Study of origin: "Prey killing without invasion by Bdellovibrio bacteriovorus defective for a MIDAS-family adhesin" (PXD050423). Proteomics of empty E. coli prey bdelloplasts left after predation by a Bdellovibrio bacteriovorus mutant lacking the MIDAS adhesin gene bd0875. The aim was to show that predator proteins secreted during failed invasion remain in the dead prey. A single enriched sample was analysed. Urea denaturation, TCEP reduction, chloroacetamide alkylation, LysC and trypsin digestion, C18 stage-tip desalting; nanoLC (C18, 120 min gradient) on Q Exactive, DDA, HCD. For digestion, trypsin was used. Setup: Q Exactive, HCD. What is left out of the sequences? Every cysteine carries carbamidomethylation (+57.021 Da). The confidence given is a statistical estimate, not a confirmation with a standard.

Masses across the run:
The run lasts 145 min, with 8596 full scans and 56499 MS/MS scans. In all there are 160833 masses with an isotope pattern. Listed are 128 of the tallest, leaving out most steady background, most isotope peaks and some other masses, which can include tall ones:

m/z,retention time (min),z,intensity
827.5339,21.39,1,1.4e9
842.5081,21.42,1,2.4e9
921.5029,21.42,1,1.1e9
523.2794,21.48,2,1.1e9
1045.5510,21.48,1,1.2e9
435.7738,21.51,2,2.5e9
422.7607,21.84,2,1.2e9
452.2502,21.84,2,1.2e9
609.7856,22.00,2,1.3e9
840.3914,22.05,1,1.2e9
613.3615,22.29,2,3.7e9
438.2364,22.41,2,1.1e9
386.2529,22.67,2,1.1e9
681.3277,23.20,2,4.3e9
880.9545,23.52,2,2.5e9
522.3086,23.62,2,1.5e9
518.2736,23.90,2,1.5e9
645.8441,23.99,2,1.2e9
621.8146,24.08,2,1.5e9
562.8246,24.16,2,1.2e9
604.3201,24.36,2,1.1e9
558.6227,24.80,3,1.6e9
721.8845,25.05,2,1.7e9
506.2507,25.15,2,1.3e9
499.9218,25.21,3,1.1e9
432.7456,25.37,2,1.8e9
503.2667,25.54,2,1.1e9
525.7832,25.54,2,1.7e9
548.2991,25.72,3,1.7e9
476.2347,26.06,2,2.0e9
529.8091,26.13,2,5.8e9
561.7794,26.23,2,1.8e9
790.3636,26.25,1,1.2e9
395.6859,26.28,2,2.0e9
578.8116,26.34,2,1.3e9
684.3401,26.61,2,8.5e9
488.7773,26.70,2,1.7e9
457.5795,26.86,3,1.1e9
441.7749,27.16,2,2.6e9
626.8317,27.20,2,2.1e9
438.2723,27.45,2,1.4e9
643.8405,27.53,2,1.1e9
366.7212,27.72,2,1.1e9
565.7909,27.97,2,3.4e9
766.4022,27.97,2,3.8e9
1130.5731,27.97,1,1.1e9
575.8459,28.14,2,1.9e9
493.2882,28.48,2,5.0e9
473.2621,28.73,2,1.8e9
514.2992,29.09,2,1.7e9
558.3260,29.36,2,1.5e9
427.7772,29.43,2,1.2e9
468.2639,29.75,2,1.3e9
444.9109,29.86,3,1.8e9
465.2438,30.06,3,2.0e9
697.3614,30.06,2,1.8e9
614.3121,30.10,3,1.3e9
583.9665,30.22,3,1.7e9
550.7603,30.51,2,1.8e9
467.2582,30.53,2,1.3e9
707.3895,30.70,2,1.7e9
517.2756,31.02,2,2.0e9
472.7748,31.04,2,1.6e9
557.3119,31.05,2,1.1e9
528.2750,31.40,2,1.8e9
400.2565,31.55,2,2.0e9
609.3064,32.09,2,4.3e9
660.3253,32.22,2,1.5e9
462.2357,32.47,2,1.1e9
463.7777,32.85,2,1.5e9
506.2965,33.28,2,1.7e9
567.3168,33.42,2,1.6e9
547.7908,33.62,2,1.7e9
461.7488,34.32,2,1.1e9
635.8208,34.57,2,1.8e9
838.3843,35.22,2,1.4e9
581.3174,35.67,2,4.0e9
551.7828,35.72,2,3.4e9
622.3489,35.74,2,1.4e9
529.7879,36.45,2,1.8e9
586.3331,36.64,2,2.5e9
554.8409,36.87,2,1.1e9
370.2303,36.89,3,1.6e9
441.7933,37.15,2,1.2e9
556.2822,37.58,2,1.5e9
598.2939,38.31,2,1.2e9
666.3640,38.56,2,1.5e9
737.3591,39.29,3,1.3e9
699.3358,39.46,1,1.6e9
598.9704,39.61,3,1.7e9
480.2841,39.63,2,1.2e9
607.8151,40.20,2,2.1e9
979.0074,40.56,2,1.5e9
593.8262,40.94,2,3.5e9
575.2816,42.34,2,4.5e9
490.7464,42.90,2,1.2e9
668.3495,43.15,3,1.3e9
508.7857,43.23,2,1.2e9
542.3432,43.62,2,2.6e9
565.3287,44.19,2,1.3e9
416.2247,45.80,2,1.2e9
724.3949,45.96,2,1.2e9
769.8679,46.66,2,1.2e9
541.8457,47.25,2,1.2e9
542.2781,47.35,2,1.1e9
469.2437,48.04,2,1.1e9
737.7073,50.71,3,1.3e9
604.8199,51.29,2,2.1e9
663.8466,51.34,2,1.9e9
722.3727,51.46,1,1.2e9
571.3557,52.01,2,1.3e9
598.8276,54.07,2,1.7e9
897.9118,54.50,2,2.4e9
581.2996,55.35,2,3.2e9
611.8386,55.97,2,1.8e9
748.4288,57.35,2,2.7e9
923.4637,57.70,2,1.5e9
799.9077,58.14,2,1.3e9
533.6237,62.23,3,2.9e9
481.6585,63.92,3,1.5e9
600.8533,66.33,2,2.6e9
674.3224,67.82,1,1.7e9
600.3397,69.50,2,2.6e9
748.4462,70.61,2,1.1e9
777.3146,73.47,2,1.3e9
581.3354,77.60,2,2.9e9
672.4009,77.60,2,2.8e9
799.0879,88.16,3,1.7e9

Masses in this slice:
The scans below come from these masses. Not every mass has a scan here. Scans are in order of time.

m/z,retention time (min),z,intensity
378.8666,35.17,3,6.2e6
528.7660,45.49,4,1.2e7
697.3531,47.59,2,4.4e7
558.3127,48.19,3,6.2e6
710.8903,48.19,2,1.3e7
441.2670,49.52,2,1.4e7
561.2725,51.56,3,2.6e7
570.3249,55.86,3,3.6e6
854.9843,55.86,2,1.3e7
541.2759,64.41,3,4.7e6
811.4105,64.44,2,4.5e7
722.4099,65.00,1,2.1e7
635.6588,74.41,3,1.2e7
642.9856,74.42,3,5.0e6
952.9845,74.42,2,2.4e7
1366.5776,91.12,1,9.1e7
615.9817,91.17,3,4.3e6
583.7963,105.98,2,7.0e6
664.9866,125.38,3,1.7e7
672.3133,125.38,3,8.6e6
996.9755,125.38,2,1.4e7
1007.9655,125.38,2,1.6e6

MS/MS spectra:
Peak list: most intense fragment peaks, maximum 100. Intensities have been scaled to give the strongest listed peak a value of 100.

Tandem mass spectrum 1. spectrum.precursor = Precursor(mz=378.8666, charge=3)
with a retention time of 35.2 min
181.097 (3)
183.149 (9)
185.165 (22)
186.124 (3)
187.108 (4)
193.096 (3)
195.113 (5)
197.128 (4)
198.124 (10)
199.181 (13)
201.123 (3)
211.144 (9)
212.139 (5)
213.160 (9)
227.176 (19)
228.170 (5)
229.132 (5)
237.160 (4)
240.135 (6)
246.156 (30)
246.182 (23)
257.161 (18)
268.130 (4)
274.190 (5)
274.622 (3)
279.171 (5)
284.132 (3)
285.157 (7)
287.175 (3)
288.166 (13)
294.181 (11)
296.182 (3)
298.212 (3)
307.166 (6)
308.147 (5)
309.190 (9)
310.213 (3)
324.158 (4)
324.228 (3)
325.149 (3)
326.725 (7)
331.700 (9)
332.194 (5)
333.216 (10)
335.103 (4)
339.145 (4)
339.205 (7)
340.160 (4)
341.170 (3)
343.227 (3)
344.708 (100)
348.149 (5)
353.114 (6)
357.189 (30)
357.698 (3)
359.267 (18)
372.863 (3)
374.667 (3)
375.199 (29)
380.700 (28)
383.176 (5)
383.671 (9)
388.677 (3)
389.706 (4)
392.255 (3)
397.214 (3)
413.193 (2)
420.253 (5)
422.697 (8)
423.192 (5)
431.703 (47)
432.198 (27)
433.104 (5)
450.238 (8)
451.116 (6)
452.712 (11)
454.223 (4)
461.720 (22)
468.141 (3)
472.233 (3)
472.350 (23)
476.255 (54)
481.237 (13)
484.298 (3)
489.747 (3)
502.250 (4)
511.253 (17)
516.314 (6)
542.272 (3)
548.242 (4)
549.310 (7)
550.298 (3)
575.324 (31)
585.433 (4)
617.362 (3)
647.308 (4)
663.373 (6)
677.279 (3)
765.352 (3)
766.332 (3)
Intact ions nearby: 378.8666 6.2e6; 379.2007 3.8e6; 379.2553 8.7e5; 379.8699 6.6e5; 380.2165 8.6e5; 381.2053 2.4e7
Interpreted peaks: y2 +AR 246.156, y3 +E 375.199, y7²⁺ 413.193, y8²⁺ +P 461.720, y8³⁺ 308.147, y9²⁺ +V 511.253, y9³⁺ 341.170, b2 +LV 213.160, b3 +P 310.213, y2-NH3 229.132, y3-H2O 357.189, y8-H2O²⁺ 452.712, y9-H2O²⁺ 502.250, a2 185.165, precursor-H2O³⁺ 372.863
Assignment: LVPIIADEAR with a calcium ion in place of two protons (+37.947 Da); the site is not settled (probable, 90%)

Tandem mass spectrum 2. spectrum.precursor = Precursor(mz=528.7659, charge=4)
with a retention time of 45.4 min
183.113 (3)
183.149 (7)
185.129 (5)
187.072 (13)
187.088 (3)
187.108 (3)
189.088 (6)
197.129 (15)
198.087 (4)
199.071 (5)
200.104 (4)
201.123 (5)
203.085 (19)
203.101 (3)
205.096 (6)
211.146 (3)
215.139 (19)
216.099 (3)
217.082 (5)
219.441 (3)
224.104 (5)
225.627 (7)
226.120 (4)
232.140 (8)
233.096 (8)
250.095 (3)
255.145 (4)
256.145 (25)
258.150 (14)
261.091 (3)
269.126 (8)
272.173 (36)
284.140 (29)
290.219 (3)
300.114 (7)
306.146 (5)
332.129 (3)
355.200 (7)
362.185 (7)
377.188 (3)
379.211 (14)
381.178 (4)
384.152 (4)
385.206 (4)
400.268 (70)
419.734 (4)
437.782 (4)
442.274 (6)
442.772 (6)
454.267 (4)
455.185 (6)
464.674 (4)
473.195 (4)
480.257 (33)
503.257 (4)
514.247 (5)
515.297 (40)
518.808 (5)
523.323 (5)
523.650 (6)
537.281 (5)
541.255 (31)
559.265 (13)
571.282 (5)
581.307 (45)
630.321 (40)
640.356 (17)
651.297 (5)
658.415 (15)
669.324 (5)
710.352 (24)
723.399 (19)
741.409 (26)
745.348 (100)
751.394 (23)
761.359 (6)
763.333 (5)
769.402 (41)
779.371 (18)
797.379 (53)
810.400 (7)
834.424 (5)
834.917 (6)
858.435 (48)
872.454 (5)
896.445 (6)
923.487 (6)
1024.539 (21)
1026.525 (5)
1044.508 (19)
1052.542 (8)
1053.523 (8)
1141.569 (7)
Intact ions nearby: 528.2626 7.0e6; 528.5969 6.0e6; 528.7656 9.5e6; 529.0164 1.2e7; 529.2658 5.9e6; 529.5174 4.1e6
Interpreted peaks: y2 +PR 272.173, y3 +K 400.268, y4 +D 515.297, y4²⁺ 258.150, y5 +D 630.321, y6 +D 745.348, y7 +I 858.435, y8 +W 1044.508, y9 +P 1141.569, y9²⁺ 571.282, y13²⁺ 834.424, b2 +AM 203.085, b3 +E 332.129, b6²⁺ +LCR 381.178, y2-NH3 255.145, y8-NH3²⁺ 514.247, internal ELCR 559.265
Assignment: AMELCRPLPWIDDDKPR (confident, 99%)
Likely interfering peptide: DAQSALTVSETTFGR, 3+, precursor 528.26. Ions: b2 187.072, y2 232.140, y3 379.211, y4 480.257, y5 581.307, y6 710.352, y7 797.379, y8 896.445

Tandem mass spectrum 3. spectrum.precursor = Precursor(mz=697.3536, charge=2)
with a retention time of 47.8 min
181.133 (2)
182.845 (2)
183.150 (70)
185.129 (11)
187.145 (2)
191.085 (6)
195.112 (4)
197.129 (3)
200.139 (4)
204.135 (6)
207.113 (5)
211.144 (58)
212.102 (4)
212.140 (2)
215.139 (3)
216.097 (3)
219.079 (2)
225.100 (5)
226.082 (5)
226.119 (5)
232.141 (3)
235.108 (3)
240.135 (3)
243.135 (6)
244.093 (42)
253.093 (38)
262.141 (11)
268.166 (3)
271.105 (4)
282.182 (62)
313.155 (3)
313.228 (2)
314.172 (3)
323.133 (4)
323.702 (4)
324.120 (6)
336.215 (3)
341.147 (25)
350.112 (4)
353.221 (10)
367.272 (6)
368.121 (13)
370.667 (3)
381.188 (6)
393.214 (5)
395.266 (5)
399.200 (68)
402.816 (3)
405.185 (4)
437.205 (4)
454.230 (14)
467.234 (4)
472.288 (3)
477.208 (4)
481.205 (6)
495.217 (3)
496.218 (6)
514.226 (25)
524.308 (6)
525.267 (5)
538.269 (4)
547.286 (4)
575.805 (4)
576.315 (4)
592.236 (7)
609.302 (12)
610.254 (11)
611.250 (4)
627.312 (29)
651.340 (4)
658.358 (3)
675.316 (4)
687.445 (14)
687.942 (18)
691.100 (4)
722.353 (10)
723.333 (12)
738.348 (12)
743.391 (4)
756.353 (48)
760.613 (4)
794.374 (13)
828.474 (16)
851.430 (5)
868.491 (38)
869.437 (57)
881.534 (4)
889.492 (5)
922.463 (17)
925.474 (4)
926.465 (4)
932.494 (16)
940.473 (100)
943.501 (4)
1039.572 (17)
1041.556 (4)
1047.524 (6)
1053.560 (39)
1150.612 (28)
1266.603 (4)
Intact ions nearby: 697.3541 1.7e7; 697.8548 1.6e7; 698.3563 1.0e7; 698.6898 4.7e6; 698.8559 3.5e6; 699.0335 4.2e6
Interpreted peaks: y2 +DK 262.141, y3 +H 399.200, y4 +D 514.226, y5 +L 627.312, y6 +E 756.353, y7 +I 869.437, y8 +A 940.473, y9 +L 1053.560, y10 +P 1150.612, y10²⁺ 575.805, b2 +[+43.0058]-EA 244.093, b3 +P 341.147, b4 +L 454.230, b5 +A 525.267, y3-H2O 381.188, y4-H2O 496.218, y5-H2O 609.302, y6-H2O 738.348, y7-H2O 851.430, y8-H2O 922.463, b2-H2O 226.082, b3-H2O 323.133, a2 216.097, a3 313.155, internal PL-CO 183.150, internal LA 185.129, internal PL 211.144, internal IE-CO 215.139, internal DH-CO 225.100, internal IE 243.135, internal DH 253.093, internal APL 282.182, internal AIE 314.172, internal APLA 353.221, internal DHD 368.121, internal PLAI 395.266, internal LDHD 481.205, internal ELDH 495.217, internal PLAIE 524.308
Assignment: [+43.0058]-EAPLAIELDHDK (probable, 85%)

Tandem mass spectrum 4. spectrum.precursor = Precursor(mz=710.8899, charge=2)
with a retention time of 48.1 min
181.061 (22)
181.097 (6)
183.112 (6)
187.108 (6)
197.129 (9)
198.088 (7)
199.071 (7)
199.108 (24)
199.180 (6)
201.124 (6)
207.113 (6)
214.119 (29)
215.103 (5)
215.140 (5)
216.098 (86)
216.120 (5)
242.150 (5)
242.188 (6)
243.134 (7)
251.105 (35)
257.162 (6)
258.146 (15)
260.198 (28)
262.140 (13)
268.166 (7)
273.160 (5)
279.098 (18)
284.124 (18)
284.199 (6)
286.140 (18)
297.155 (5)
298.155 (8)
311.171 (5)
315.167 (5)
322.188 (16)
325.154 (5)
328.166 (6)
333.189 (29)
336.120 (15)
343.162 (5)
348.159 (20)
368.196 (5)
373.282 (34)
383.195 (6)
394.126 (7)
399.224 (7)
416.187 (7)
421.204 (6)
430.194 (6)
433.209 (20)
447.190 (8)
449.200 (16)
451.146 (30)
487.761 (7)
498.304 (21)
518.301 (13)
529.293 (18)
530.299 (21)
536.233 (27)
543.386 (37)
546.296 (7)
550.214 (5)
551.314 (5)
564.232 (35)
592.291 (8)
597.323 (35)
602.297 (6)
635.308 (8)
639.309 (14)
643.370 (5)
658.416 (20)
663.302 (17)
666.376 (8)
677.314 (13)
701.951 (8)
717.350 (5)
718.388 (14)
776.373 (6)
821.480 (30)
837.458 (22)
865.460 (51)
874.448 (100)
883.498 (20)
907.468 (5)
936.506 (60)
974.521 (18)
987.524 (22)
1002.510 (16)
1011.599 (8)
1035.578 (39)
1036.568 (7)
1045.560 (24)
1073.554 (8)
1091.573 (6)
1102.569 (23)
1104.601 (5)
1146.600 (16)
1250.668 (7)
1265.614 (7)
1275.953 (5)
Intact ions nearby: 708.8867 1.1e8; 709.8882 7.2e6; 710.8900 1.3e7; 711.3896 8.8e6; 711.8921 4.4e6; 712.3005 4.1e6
Interpreted peaks: y2 +LK 260.198, y3 +I 373.282, y5 +GI 543.386, y6 +D 658.416, y7 +Y 821.480, y8 +D 936.506, y9 +V 1035.578, y11 +SQ 1250.668, b3 +AVS 258.146, y2-H2O 242.188, y10-NH3 1146.600, b4-H2O 368.196
Assignment: AVSQVDYDGIILK (confident, 99%)

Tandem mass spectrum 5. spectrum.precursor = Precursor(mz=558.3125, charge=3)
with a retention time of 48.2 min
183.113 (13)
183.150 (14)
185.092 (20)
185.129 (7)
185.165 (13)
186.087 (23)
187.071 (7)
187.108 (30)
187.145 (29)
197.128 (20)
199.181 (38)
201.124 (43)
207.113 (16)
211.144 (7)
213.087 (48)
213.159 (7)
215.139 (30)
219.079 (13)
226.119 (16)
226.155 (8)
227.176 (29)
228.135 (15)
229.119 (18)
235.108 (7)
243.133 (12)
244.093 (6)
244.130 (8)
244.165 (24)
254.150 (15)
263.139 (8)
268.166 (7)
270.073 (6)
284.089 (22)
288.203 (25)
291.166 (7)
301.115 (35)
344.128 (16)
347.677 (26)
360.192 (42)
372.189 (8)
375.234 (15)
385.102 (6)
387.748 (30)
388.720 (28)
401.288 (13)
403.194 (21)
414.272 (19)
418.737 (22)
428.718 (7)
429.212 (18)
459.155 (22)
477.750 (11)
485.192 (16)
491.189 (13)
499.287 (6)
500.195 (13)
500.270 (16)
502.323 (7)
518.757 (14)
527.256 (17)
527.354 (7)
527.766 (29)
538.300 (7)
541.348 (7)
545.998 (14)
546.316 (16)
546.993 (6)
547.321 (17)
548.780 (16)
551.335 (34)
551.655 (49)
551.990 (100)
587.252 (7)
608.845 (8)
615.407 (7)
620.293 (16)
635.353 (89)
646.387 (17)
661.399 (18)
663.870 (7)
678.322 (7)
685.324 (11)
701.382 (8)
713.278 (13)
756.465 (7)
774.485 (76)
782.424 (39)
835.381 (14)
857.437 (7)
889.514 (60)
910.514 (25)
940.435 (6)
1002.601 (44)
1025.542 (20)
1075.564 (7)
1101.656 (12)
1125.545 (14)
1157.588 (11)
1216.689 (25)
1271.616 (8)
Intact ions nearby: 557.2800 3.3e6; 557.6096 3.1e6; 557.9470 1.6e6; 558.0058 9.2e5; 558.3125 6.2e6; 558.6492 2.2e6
Interpreted peaks: y3 +GSK 291.166, y6 +RTL 661.399, y7 +I 774.485, y7²⁺ 387.748, y8 +D 889.514, y9 +I 1002.601, y10 +V 1101.656, y10²⁺ 551.335, y11 +D 1216.689, y11²⁺ 608.845, y13²⁺ +GQ 701.382, b12²⁺ 635.353, y7-H2O 756.465, y12-H2O²⁺ 663.870, b3-H2O 254.150, a3 244.165, internal GQD 301.115
Assignment: GTLGQDVIDIRTLGSK (confident, 99%)

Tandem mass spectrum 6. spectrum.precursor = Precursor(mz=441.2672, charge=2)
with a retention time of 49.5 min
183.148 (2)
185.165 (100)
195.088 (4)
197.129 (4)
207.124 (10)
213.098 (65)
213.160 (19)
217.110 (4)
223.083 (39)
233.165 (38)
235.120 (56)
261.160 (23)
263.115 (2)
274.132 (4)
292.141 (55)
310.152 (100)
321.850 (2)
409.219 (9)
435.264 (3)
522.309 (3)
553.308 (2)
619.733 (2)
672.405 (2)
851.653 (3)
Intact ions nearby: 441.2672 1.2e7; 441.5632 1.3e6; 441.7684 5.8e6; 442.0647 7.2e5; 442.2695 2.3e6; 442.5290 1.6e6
Interpreted peaks: y2 +HG 213.098, y3 +P 310.152, y4 +V 409.219, y5 +L 522.309, b2 +VI 213.160, y2-H2O 195.088, y3-H2O 292.141, a2 185.165, internal VP 197.129, internal PH-CO 207.124, internal IF-CO 233.165, internal PH 235.120, internal IF 261.160
Assignment: VIFLVPHG (confident, 99%)

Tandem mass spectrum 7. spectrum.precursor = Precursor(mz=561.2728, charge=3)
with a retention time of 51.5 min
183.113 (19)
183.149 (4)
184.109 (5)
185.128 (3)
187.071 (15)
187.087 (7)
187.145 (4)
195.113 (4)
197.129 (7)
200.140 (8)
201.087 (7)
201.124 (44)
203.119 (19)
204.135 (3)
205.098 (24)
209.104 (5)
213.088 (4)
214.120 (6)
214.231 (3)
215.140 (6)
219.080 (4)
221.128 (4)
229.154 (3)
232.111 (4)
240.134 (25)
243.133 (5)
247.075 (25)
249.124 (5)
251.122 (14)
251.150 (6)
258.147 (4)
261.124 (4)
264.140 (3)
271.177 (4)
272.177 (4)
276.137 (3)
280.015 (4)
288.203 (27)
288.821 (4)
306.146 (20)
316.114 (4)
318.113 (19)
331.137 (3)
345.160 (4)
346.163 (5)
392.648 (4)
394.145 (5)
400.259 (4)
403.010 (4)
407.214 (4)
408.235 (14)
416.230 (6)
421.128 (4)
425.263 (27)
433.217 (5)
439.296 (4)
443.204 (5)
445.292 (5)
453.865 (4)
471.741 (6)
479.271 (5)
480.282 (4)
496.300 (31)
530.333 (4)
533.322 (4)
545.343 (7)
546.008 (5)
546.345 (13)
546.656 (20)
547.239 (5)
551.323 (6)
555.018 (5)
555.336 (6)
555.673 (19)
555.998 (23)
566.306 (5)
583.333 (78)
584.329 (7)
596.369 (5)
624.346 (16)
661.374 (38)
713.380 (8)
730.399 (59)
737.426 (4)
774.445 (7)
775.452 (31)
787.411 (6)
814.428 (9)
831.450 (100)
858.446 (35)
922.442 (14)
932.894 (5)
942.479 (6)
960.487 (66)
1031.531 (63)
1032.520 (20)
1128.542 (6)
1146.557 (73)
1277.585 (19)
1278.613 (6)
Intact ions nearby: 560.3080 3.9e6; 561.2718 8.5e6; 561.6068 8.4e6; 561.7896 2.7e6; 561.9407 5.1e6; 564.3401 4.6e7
Interpreted peaks: y2 +LR 288.203, y3 +H 425.263, y4 +A 496.300, y5 +S 583.333, y6 +F 730.399, y7 +T 831.450, y7²⁺ 416.230, y8 +E 960.487, y9 +A 1031.531, y10 +D 1146.557, y11 +M 1277.585, b2 +VT 201.124, b3 +G 258.147, y2-NH3 271.177, y3-NH3 408.235, y4-NH3 479.271, y5-NH3 566.306, y6-NH3 713.380, y7-NH3 814.428, y8-H2O 942.479, y8-H2O²⁺ 471.741, y10-H2O 1128.542, b2-H2O 183.113, b3-H2O 240.134, internal DA 187.071, internal AE 201.087, internal GF 205.098, internal AH 209.104, internal MD-CO 219.080, internal TF-CO 221.128, internal MD 247.075, internal TF 249.124, internal HL 251.150, internal TGF 306.146, internal DAE 316.114, internal MDA 318.113, internal FMD 394.145, internal FSAH 443.204
Assignment: VTGFMDAETFSAHLR (confident, 99%)

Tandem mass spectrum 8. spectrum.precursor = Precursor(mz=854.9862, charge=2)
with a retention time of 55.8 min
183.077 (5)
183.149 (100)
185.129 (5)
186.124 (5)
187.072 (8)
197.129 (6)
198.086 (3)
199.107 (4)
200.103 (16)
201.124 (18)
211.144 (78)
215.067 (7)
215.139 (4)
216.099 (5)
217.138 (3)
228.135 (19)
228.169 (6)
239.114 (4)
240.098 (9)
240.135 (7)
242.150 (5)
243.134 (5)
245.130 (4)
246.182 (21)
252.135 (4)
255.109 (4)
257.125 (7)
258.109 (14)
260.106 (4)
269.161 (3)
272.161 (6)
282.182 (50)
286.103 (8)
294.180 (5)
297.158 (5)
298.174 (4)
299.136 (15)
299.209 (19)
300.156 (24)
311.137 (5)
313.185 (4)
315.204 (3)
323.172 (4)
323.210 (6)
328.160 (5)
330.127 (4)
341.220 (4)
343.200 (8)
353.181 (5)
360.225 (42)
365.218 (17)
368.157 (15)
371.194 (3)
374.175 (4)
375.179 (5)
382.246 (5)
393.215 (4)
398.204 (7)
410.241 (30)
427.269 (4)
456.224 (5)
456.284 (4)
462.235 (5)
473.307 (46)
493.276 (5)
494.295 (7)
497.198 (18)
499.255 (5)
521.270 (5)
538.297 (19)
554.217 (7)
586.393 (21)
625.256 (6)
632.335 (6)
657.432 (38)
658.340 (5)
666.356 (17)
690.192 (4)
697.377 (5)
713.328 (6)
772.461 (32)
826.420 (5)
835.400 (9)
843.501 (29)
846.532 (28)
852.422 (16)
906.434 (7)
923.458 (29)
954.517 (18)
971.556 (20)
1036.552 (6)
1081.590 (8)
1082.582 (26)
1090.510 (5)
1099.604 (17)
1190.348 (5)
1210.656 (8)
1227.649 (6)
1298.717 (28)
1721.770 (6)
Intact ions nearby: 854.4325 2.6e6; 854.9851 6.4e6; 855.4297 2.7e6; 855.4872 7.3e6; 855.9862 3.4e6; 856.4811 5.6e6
Interpreted peaks: y2 +VK 246.182, y3 +N 360.225, y4 +L 473.307, y5 +L 586.393, y6 +A 657.432, y7 +D 772.461, y8 +A 843.501, y9 +Q 971.556, y10 +Q 1099.604, y11 +Q 1227.649, y12 +A 1298.717, b2 +TV 201.124, b3 +P 298.174, y2-H2O 228.169, y3-NH3 343.200, y4-NH3 456.284, y9-NH3 954.517, y10-H2O 1081.590, y10-NH3 1082.582, y11-NH3 1210.656, internal ADA 258.109, internal PLA 282.182, internal DAL 300.156, internal LAQ 313.185, internal AQQ 328.160, internal LLN 341.220, internal ADAL 371.194, internal PLAQ 410.241, internal AQQQ 456.224, internal PLAQQ 538.297, internal PLAQQQ 666.356
Assignment: TVPLAQQQADALLNVK (confident, 99%)

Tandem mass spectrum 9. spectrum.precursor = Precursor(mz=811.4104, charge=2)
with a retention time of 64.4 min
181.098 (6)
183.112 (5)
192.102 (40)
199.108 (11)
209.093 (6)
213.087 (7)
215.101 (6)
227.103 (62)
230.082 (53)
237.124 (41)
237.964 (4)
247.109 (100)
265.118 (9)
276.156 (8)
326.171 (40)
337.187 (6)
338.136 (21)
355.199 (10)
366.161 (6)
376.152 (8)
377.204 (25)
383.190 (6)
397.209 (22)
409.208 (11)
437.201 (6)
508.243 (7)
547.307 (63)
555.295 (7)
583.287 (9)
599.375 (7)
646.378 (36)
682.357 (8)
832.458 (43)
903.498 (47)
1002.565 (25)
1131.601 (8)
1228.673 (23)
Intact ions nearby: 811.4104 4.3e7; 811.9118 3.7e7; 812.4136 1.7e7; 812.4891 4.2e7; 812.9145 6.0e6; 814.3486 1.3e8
Interpreted peaks: y2 +EK 276.156, y3 +T 377.204, y5 +GL 547.307, y6 +V 646.378, y7 +W 832.458, y8 +A 903.498, y9 +V 1002.565, y10 +E 1131.601, y11 +P 1228.673, b2 +YT 265.118, b2-H2O 247.109, b3-H2O 376.152, a2 237.124, a3 366.161, internal EP-CO 199.108, internal EP-H2O 209.093, internal EP 227.103, internal PEV 326.171, internal PEVA 397.209, internal PEVAW 583.287, internal PEVAWV 682.357
Assignment: YTEPEVAWVGLTEK (confident, 99%)

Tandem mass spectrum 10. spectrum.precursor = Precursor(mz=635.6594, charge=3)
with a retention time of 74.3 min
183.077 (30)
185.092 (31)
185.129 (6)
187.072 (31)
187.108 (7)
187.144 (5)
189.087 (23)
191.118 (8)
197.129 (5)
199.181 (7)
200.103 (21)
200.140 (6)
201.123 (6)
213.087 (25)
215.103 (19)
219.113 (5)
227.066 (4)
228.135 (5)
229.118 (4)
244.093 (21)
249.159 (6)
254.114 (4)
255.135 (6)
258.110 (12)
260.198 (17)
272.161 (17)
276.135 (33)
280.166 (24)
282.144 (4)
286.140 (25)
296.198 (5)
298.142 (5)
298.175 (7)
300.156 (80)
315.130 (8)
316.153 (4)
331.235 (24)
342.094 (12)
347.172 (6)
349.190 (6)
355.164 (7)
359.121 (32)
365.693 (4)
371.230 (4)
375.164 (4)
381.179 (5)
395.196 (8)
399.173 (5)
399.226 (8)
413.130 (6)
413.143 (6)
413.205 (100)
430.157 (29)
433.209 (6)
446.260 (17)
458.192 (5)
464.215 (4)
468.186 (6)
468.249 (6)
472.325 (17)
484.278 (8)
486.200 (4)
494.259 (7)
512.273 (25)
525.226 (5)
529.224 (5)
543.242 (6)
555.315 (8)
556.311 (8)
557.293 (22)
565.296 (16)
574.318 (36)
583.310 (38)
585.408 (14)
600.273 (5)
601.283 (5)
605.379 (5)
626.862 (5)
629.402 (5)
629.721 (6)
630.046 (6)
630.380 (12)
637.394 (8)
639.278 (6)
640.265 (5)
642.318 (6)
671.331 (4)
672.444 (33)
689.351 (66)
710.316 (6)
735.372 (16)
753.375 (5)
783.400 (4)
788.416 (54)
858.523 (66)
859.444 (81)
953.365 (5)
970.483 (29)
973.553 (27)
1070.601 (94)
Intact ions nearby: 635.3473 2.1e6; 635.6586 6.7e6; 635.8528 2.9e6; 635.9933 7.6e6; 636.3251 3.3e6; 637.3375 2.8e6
Interpreted peaks: y2 +LK 260.198, y3 +A 331.235, y4 +D 446.260, y5 +Q 574.318, y6 +D 689.351, y7 +V 788.416, y8 +A 859.444, y9²⁺ +Q 494.259, b2 +TS 189.087, b3 +P 286.140, b6 +SID 601.283, y5-H2O 556.311, y5-NH3 557.293, y6-H2O 671.331, y9-NH3 970.483, b4-H2O 355.164, b5-H2O 468.249, b8-H2O 753.375, internal PSI-H2O 280.166, internal SID-H2O 298.142, internal PSI 298.175, internal DAL 300.156, internal QDA 315.130, internal SID 316.153, internal AFQ 347.172, internal DQD 359.121, internal IDVA 399.226, internal PSID 413.205, internal DQDA 430.157, internal DVAF 433.209, internal PSIDV 512.273, internal PSIDVA 583.310
Assignment: TSPSIDVAFQAVDQDALK (confident, 99%)

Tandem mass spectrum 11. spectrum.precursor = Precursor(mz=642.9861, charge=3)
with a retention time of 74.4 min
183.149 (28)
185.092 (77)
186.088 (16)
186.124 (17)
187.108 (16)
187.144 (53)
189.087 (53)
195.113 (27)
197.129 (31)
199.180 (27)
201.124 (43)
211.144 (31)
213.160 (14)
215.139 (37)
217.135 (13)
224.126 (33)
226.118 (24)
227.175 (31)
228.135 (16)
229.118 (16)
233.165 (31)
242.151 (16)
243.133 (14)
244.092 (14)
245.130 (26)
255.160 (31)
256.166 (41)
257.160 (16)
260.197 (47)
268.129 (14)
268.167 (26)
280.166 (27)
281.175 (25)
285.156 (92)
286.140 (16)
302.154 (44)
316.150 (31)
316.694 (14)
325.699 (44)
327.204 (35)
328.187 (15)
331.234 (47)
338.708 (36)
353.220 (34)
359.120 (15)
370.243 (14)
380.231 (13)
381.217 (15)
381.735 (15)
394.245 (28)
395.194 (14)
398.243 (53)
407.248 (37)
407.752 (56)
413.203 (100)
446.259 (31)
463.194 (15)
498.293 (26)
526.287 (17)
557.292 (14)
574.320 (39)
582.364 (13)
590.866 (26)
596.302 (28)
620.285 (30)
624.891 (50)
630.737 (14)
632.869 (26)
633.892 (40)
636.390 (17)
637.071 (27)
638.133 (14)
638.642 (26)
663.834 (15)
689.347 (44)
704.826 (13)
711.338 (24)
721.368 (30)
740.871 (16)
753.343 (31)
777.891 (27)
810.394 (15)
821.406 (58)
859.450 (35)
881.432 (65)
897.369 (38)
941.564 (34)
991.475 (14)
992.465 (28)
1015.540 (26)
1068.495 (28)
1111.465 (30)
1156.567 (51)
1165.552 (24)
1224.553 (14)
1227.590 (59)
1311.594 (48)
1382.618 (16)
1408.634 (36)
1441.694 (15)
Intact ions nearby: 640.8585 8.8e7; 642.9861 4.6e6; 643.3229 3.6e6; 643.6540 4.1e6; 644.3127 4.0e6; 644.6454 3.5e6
Against scan 10, this peptide measures about 21.98 Da heavier. The peaks in common include that scan's b2, b3, y2, y3, y4 and y5. Moved by the same mass: that scan's y6 to 711.338, y7 to 810.394, y8 to 881.432.
Interpreted peaks: y2 +LK 260.197, y3 +A 331.234, y4 +D 446.259, y5 +Q 574.320, y6 +D[+21.9819] 711.338, y7 +V 810.394, y8 +A 881.432, y10 +FQ 1156.567, y11 +A 1227.590, y12²⁺ +V 663.834, y13 +D 1441.694, y14²⁺ +I 777.891, y15²⁺ +S 821.406, b2 +TS 189.087, b3 +P 286.140, y5-NH3 557.292, y9-H2O 991.475, y9-NH3 992.465, b3-H2O 268.129, internal SID 316.150, internal IDV 328.187, internal PSID 413.203
Assignment: TSPSIDVAFQAVDQDALK + a sodium ion in place of a proton (+21.982 Da) (site open) (probable, 90%)

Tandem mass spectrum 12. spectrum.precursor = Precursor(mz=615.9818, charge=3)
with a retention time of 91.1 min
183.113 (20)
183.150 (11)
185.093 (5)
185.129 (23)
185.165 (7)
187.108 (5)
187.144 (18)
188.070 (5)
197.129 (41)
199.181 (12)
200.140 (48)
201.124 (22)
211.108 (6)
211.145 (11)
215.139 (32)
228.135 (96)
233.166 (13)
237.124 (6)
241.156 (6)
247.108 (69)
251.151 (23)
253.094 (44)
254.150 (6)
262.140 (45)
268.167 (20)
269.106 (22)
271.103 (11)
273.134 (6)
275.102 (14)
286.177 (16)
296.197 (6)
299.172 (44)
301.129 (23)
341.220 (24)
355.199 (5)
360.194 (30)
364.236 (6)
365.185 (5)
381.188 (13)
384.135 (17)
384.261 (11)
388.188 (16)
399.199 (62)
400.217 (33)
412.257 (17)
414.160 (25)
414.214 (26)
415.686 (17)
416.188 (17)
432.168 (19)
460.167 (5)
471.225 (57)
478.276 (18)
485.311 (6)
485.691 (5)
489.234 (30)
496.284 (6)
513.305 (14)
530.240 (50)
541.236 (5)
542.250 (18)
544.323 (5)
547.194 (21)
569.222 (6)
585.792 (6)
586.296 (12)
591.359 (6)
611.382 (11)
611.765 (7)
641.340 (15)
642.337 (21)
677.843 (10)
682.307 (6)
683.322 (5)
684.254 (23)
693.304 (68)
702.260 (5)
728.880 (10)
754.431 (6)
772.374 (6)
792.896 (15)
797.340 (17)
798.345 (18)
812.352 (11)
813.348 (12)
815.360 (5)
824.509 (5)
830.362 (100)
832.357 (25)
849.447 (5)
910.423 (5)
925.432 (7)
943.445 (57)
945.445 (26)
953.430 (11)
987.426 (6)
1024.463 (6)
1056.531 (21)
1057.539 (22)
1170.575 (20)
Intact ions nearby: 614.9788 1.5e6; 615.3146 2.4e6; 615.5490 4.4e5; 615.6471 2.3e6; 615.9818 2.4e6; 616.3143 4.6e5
Interpreted peaks: y2 +DK 262.140, y3 +H 399.199, y4 +M 530.240, y5 +Y 693.304, y6 +H 830.362, y6²⁺ 415.686, y7 +I 943.445, y8 +I 1056.531, y9 +N 1170.575, y9²⁺ 585.792, y10²⁺ +L 642.337, y3-H2O 381.188, y6-H2O 812.352, y7-H2O 925.432, b2-NH3 275.102, internal TAL-H2O 268.167, internal TAL 286.177, internal ALN 299.172, internal LNI 341.220, internal IIH 364.236, internal MHD 384.135, internal TALN 400.217, internal ALNI 412.257, internal IHY 414.214, internal HYM 432.168, internal NIIH 478.276, internal YMHD 547.194, y6²⁺ 13C 416.188, y8 13C 1057.539
Assignment: QYVTALNIIHYMHDK (confident, 98%)

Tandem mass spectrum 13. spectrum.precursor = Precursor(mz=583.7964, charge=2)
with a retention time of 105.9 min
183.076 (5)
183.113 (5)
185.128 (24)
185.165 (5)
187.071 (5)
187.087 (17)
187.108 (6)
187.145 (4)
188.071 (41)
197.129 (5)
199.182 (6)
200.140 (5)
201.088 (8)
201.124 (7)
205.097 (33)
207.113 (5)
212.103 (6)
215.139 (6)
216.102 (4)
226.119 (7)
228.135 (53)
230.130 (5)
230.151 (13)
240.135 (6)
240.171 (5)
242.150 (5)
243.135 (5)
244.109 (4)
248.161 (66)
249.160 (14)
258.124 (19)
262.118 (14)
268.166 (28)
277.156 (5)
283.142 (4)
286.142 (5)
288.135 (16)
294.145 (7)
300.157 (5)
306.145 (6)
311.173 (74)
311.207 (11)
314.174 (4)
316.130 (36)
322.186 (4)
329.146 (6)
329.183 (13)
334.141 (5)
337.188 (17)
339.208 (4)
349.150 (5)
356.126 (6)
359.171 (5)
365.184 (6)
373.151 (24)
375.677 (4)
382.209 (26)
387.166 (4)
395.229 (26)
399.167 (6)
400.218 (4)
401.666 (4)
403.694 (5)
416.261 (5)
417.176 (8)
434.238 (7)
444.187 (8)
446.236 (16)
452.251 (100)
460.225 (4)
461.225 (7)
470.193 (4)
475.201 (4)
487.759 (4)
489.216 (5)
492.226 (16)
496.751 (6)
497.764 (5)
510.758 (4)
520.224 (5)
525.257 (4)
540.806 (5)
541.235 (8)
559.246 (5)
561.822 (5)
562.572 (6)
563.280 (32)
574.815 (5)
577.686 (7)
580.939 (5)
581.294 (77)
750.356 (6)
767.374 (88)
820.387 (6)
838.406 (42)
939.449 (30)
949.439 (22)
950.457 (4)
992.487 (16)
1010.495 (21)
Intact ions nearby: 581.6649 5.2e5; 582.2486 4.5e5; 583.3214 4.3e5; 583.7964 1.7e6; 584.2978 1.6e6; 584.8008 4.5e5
Interpreted peaks: y2 +TK 248.161, y3 +F 395.229, y4 +G 452.251, y5 +E 581.294, y6 +W 767.374, y7 +A 838.406, y9 +AT 1010.495, b2 +[+43.0058]-LA 228.135, b3 +T 329.183, b4 +A 400.218, y2-H2O 230.151, y4-H2O 434.238, y5-H2O 563.280, y6-NH3²⁺ 375.677, y8-H2O²⁺ 461.225, y9-H2O 992.487, y9-H2O²⁺ 496.751, b3-H2O 311.173, b4-H2O 382.209, a2 200.140, internal EG 187.071, internal GF 205.097, internal AW-CO 230.130, internal AW 258.124, internal WE-CO 288.135, internal GFT 306.145, internal WE 316.130, internal EGF 334.141, internal TAW 359.171, internal WEG 373.151, internal AWE 387.166, internal AWEG 444.187
Assignment: [+43.0058]-LATAWEGFTK (probable, 90%)

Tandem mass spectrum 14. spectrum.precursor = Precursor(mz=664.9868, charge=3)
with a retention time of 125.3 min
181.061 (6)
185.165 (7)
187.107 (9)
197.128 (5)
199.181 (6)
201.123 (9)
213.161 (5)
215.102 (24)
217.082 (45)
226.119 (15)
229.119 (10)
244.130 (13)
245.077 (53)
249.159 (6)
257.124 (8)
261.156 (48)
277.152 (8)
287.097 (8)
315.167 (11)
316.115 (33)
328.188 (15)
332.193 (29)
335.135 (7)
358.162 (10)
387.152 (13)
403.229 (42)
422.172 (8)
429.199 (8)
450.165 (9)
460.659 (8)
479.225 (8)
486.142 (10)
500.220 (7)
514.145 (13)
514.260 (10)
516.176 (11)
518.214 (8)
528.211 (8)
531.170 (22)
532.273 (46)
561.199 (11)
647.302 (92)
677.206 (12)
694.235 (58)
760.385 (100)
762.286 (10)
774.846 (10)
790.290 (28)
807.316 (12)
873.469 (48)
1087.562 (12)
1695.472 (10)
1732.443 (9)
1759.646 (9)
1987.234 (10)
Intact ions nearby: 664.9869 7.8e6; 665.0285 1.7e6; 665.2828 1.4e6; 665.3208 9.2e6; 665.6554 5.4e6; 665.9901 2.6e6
Interpreted peaks: y2 +NK 261.156, y3 +A 332.193, y4 +A 403.229, y5 +E 532.273, y6 +D 647.302, y7 +L 760.385, y8 +I 873.469, y10 +DV 1087.562, b2 +DE 245.077, b5 +DGN 531.170, b6 +Y 694.235, b7 +L 807.316, y2-NH3 244.130, y3-NH3 315.167, y5-H2O 514.260, b5-NH3 514.145, b6-NH3 677.206, b7-NH3 790.290, a2 217.082, internal LV-CO 185.165, internal VD-CO 187.107, internal LD-CO 201.123, internal LV 213.161, internal VD 215.102, internal LD 229.119, internal AAN 257.124, internal DGN 287.097, internal DEA 316.115, internal LVD 328.188, internal GNY 335.135, internal LDE 358.162, internal DEAA 387.152, internal LDEA 429.199, internal DGNY 450.165
Assignment: DEDGNYLVDVILDEAANK (confident, 99%)

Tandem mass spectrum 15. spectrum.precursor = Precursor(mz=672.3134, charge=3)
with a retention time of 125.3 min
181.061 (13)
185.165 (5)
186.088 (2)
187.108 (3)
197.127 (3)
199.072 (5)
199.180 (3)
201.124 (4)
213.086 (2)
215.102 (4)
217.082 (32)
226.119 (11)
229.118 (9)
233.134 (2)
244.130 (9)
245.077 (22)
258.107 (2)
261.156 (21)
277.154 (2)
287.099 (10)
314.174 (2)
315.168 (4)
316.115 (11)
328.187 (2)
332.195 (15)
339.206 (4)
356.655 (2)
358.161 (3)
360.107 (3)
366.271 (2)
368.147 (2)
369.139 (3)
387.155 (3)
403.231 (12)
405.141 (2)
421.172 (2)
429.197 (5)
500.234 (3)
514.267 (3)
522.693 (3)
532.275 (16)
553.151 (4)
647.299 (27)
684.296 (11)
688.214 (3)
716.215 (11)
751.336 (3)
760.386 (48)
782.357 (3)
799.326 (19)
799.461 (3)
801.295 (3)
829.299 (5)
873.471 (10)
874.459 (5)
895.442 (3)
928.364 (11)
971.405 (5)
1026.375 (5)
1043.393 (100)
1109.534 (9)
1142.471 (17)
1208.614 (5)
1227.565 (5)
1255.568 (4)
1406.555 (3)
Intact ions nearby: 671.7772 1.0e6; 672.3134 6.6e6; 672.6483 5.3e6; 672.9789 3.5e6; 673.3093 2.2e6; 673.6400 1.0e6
Against scan 14, the neutral mass is about 21.98 Da heavier. Recurring here: scan 14's b2, y2, y3, y4, y5, y6, y7 and y8. Moved by the same mass: scan 14's b5 to 553.151, b6 to 716.215, b7 to 829.299.
Interpreted peaks: y2 +NK 261.156, y3 +A 332.195, y4 +A 403.231, y5 +E 532.275, y6 +D 647.299, y7 +L 760.386, y8 +I 873.471, b2 +DE 245.077, b5 +D[+21.9819]GN 553.151, b6 +Y 716.215, b7 +L 829.299, b8 +V 928.364, b9 +D 1043.393, b10 +V 1142.471, y2-NH3 244.130, y3-NH3 315.168, y5-H2O 514.267, b9-NH3 1026.375, a2 217.082, internal AN 186.088, internal VD-CO 187.108, internal LD-CO 201.124, internal VD 215.102, internal LD 229.118, internal YL 277.154, internal VDV 314.174, internal DEA 316.115, internal LVD 328.187, internal LDE 358.161, internal LDEA 429.197
Assignment: DEDGNYLVDVILDEAANK with a sodium ion in place of a proton (+21.982 Da) (unlocalised) (probable, 90%)

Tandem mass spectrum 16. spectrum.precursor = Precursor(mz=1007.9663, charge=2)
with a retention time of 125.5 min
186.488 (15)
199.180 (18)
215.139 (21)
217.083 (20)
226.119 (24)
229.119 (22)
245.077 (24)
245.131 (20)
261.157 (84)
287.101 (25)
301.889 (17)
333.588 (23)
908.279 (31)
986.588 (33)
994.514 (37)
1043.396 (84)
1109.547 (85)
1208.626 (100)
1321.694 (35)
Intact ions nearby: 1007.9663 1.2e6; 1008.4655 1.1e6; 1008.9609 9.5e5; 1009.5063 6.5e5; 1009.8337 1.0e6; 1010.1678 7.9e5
Interpreted peaks: y2 +NK 261.157, y10 1109.547, y11 +V 1208.626, y12 +L 1321.694, b2 +DE 245.077, b9 1043.396, a2 217.083, internal LD 229.119, internal DGN 287.101
Assignment: DEDGNYLVDVILDEAANK, carrying a sodium ion in place of a proton (+21.982 Da) at an undetermined site (possible, 40%)

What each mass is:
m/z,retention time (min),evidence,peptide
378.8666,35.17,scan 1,"LVPIIADEAR plus a calcium ion in place of two protons (+37.947 Da), site not determined"
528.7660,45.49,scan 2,AMELCRPLPWIDDDKPR
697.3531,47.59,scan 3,[+43.0058]-EAPLAIELDHDK
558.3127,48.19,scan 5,GTLGQDVIDIRTLGSK
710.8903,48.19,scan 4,AVSQVDYDGIILK
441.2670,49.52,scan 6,VIFLVPHG
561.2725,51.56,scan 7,VTGFMDAETFSAHLR
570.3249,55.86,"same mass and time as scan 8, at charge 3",TVPLAQQQADALLNVK
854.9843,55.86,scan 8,TVPLAQQQADALLNVK
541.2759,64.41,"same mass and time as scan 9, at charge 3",YTEPEVAWVGLTEK
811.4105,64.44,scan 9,YTEPEVAWVGLTEK
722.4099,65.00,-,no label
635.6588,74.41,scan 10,TSPSIDVAFQAVDQDALK
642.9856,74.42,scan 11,"TSPSIDVAFQAVDQDALK plus a sodium ion in place of a proton (+21.982 Da), site not determined"
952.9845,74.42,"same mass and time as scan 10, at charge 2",TSPSIDVAFQAVDQDALK
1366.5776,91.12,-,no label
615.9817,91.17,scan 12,QYVTALNIIHYMHDK
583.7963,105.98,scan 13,[+43.0058]-LATAWEGFTK
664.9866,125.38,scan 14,DEDGNYLVDVILDEAANK
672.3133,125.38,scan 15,"DEDGNYLVDVILDEAANK and a sodium ion in place of a proton (+21.982 Da), position not fixed by the fragments"
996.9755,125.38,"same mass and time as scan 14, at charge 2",DEDGNYLVDVILDEAANK
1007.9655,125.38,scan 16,DEDGNYLVDVILDEAANK with a sodium ion in place of a proton (+21.982 Da) (unlocalised) (only a guess)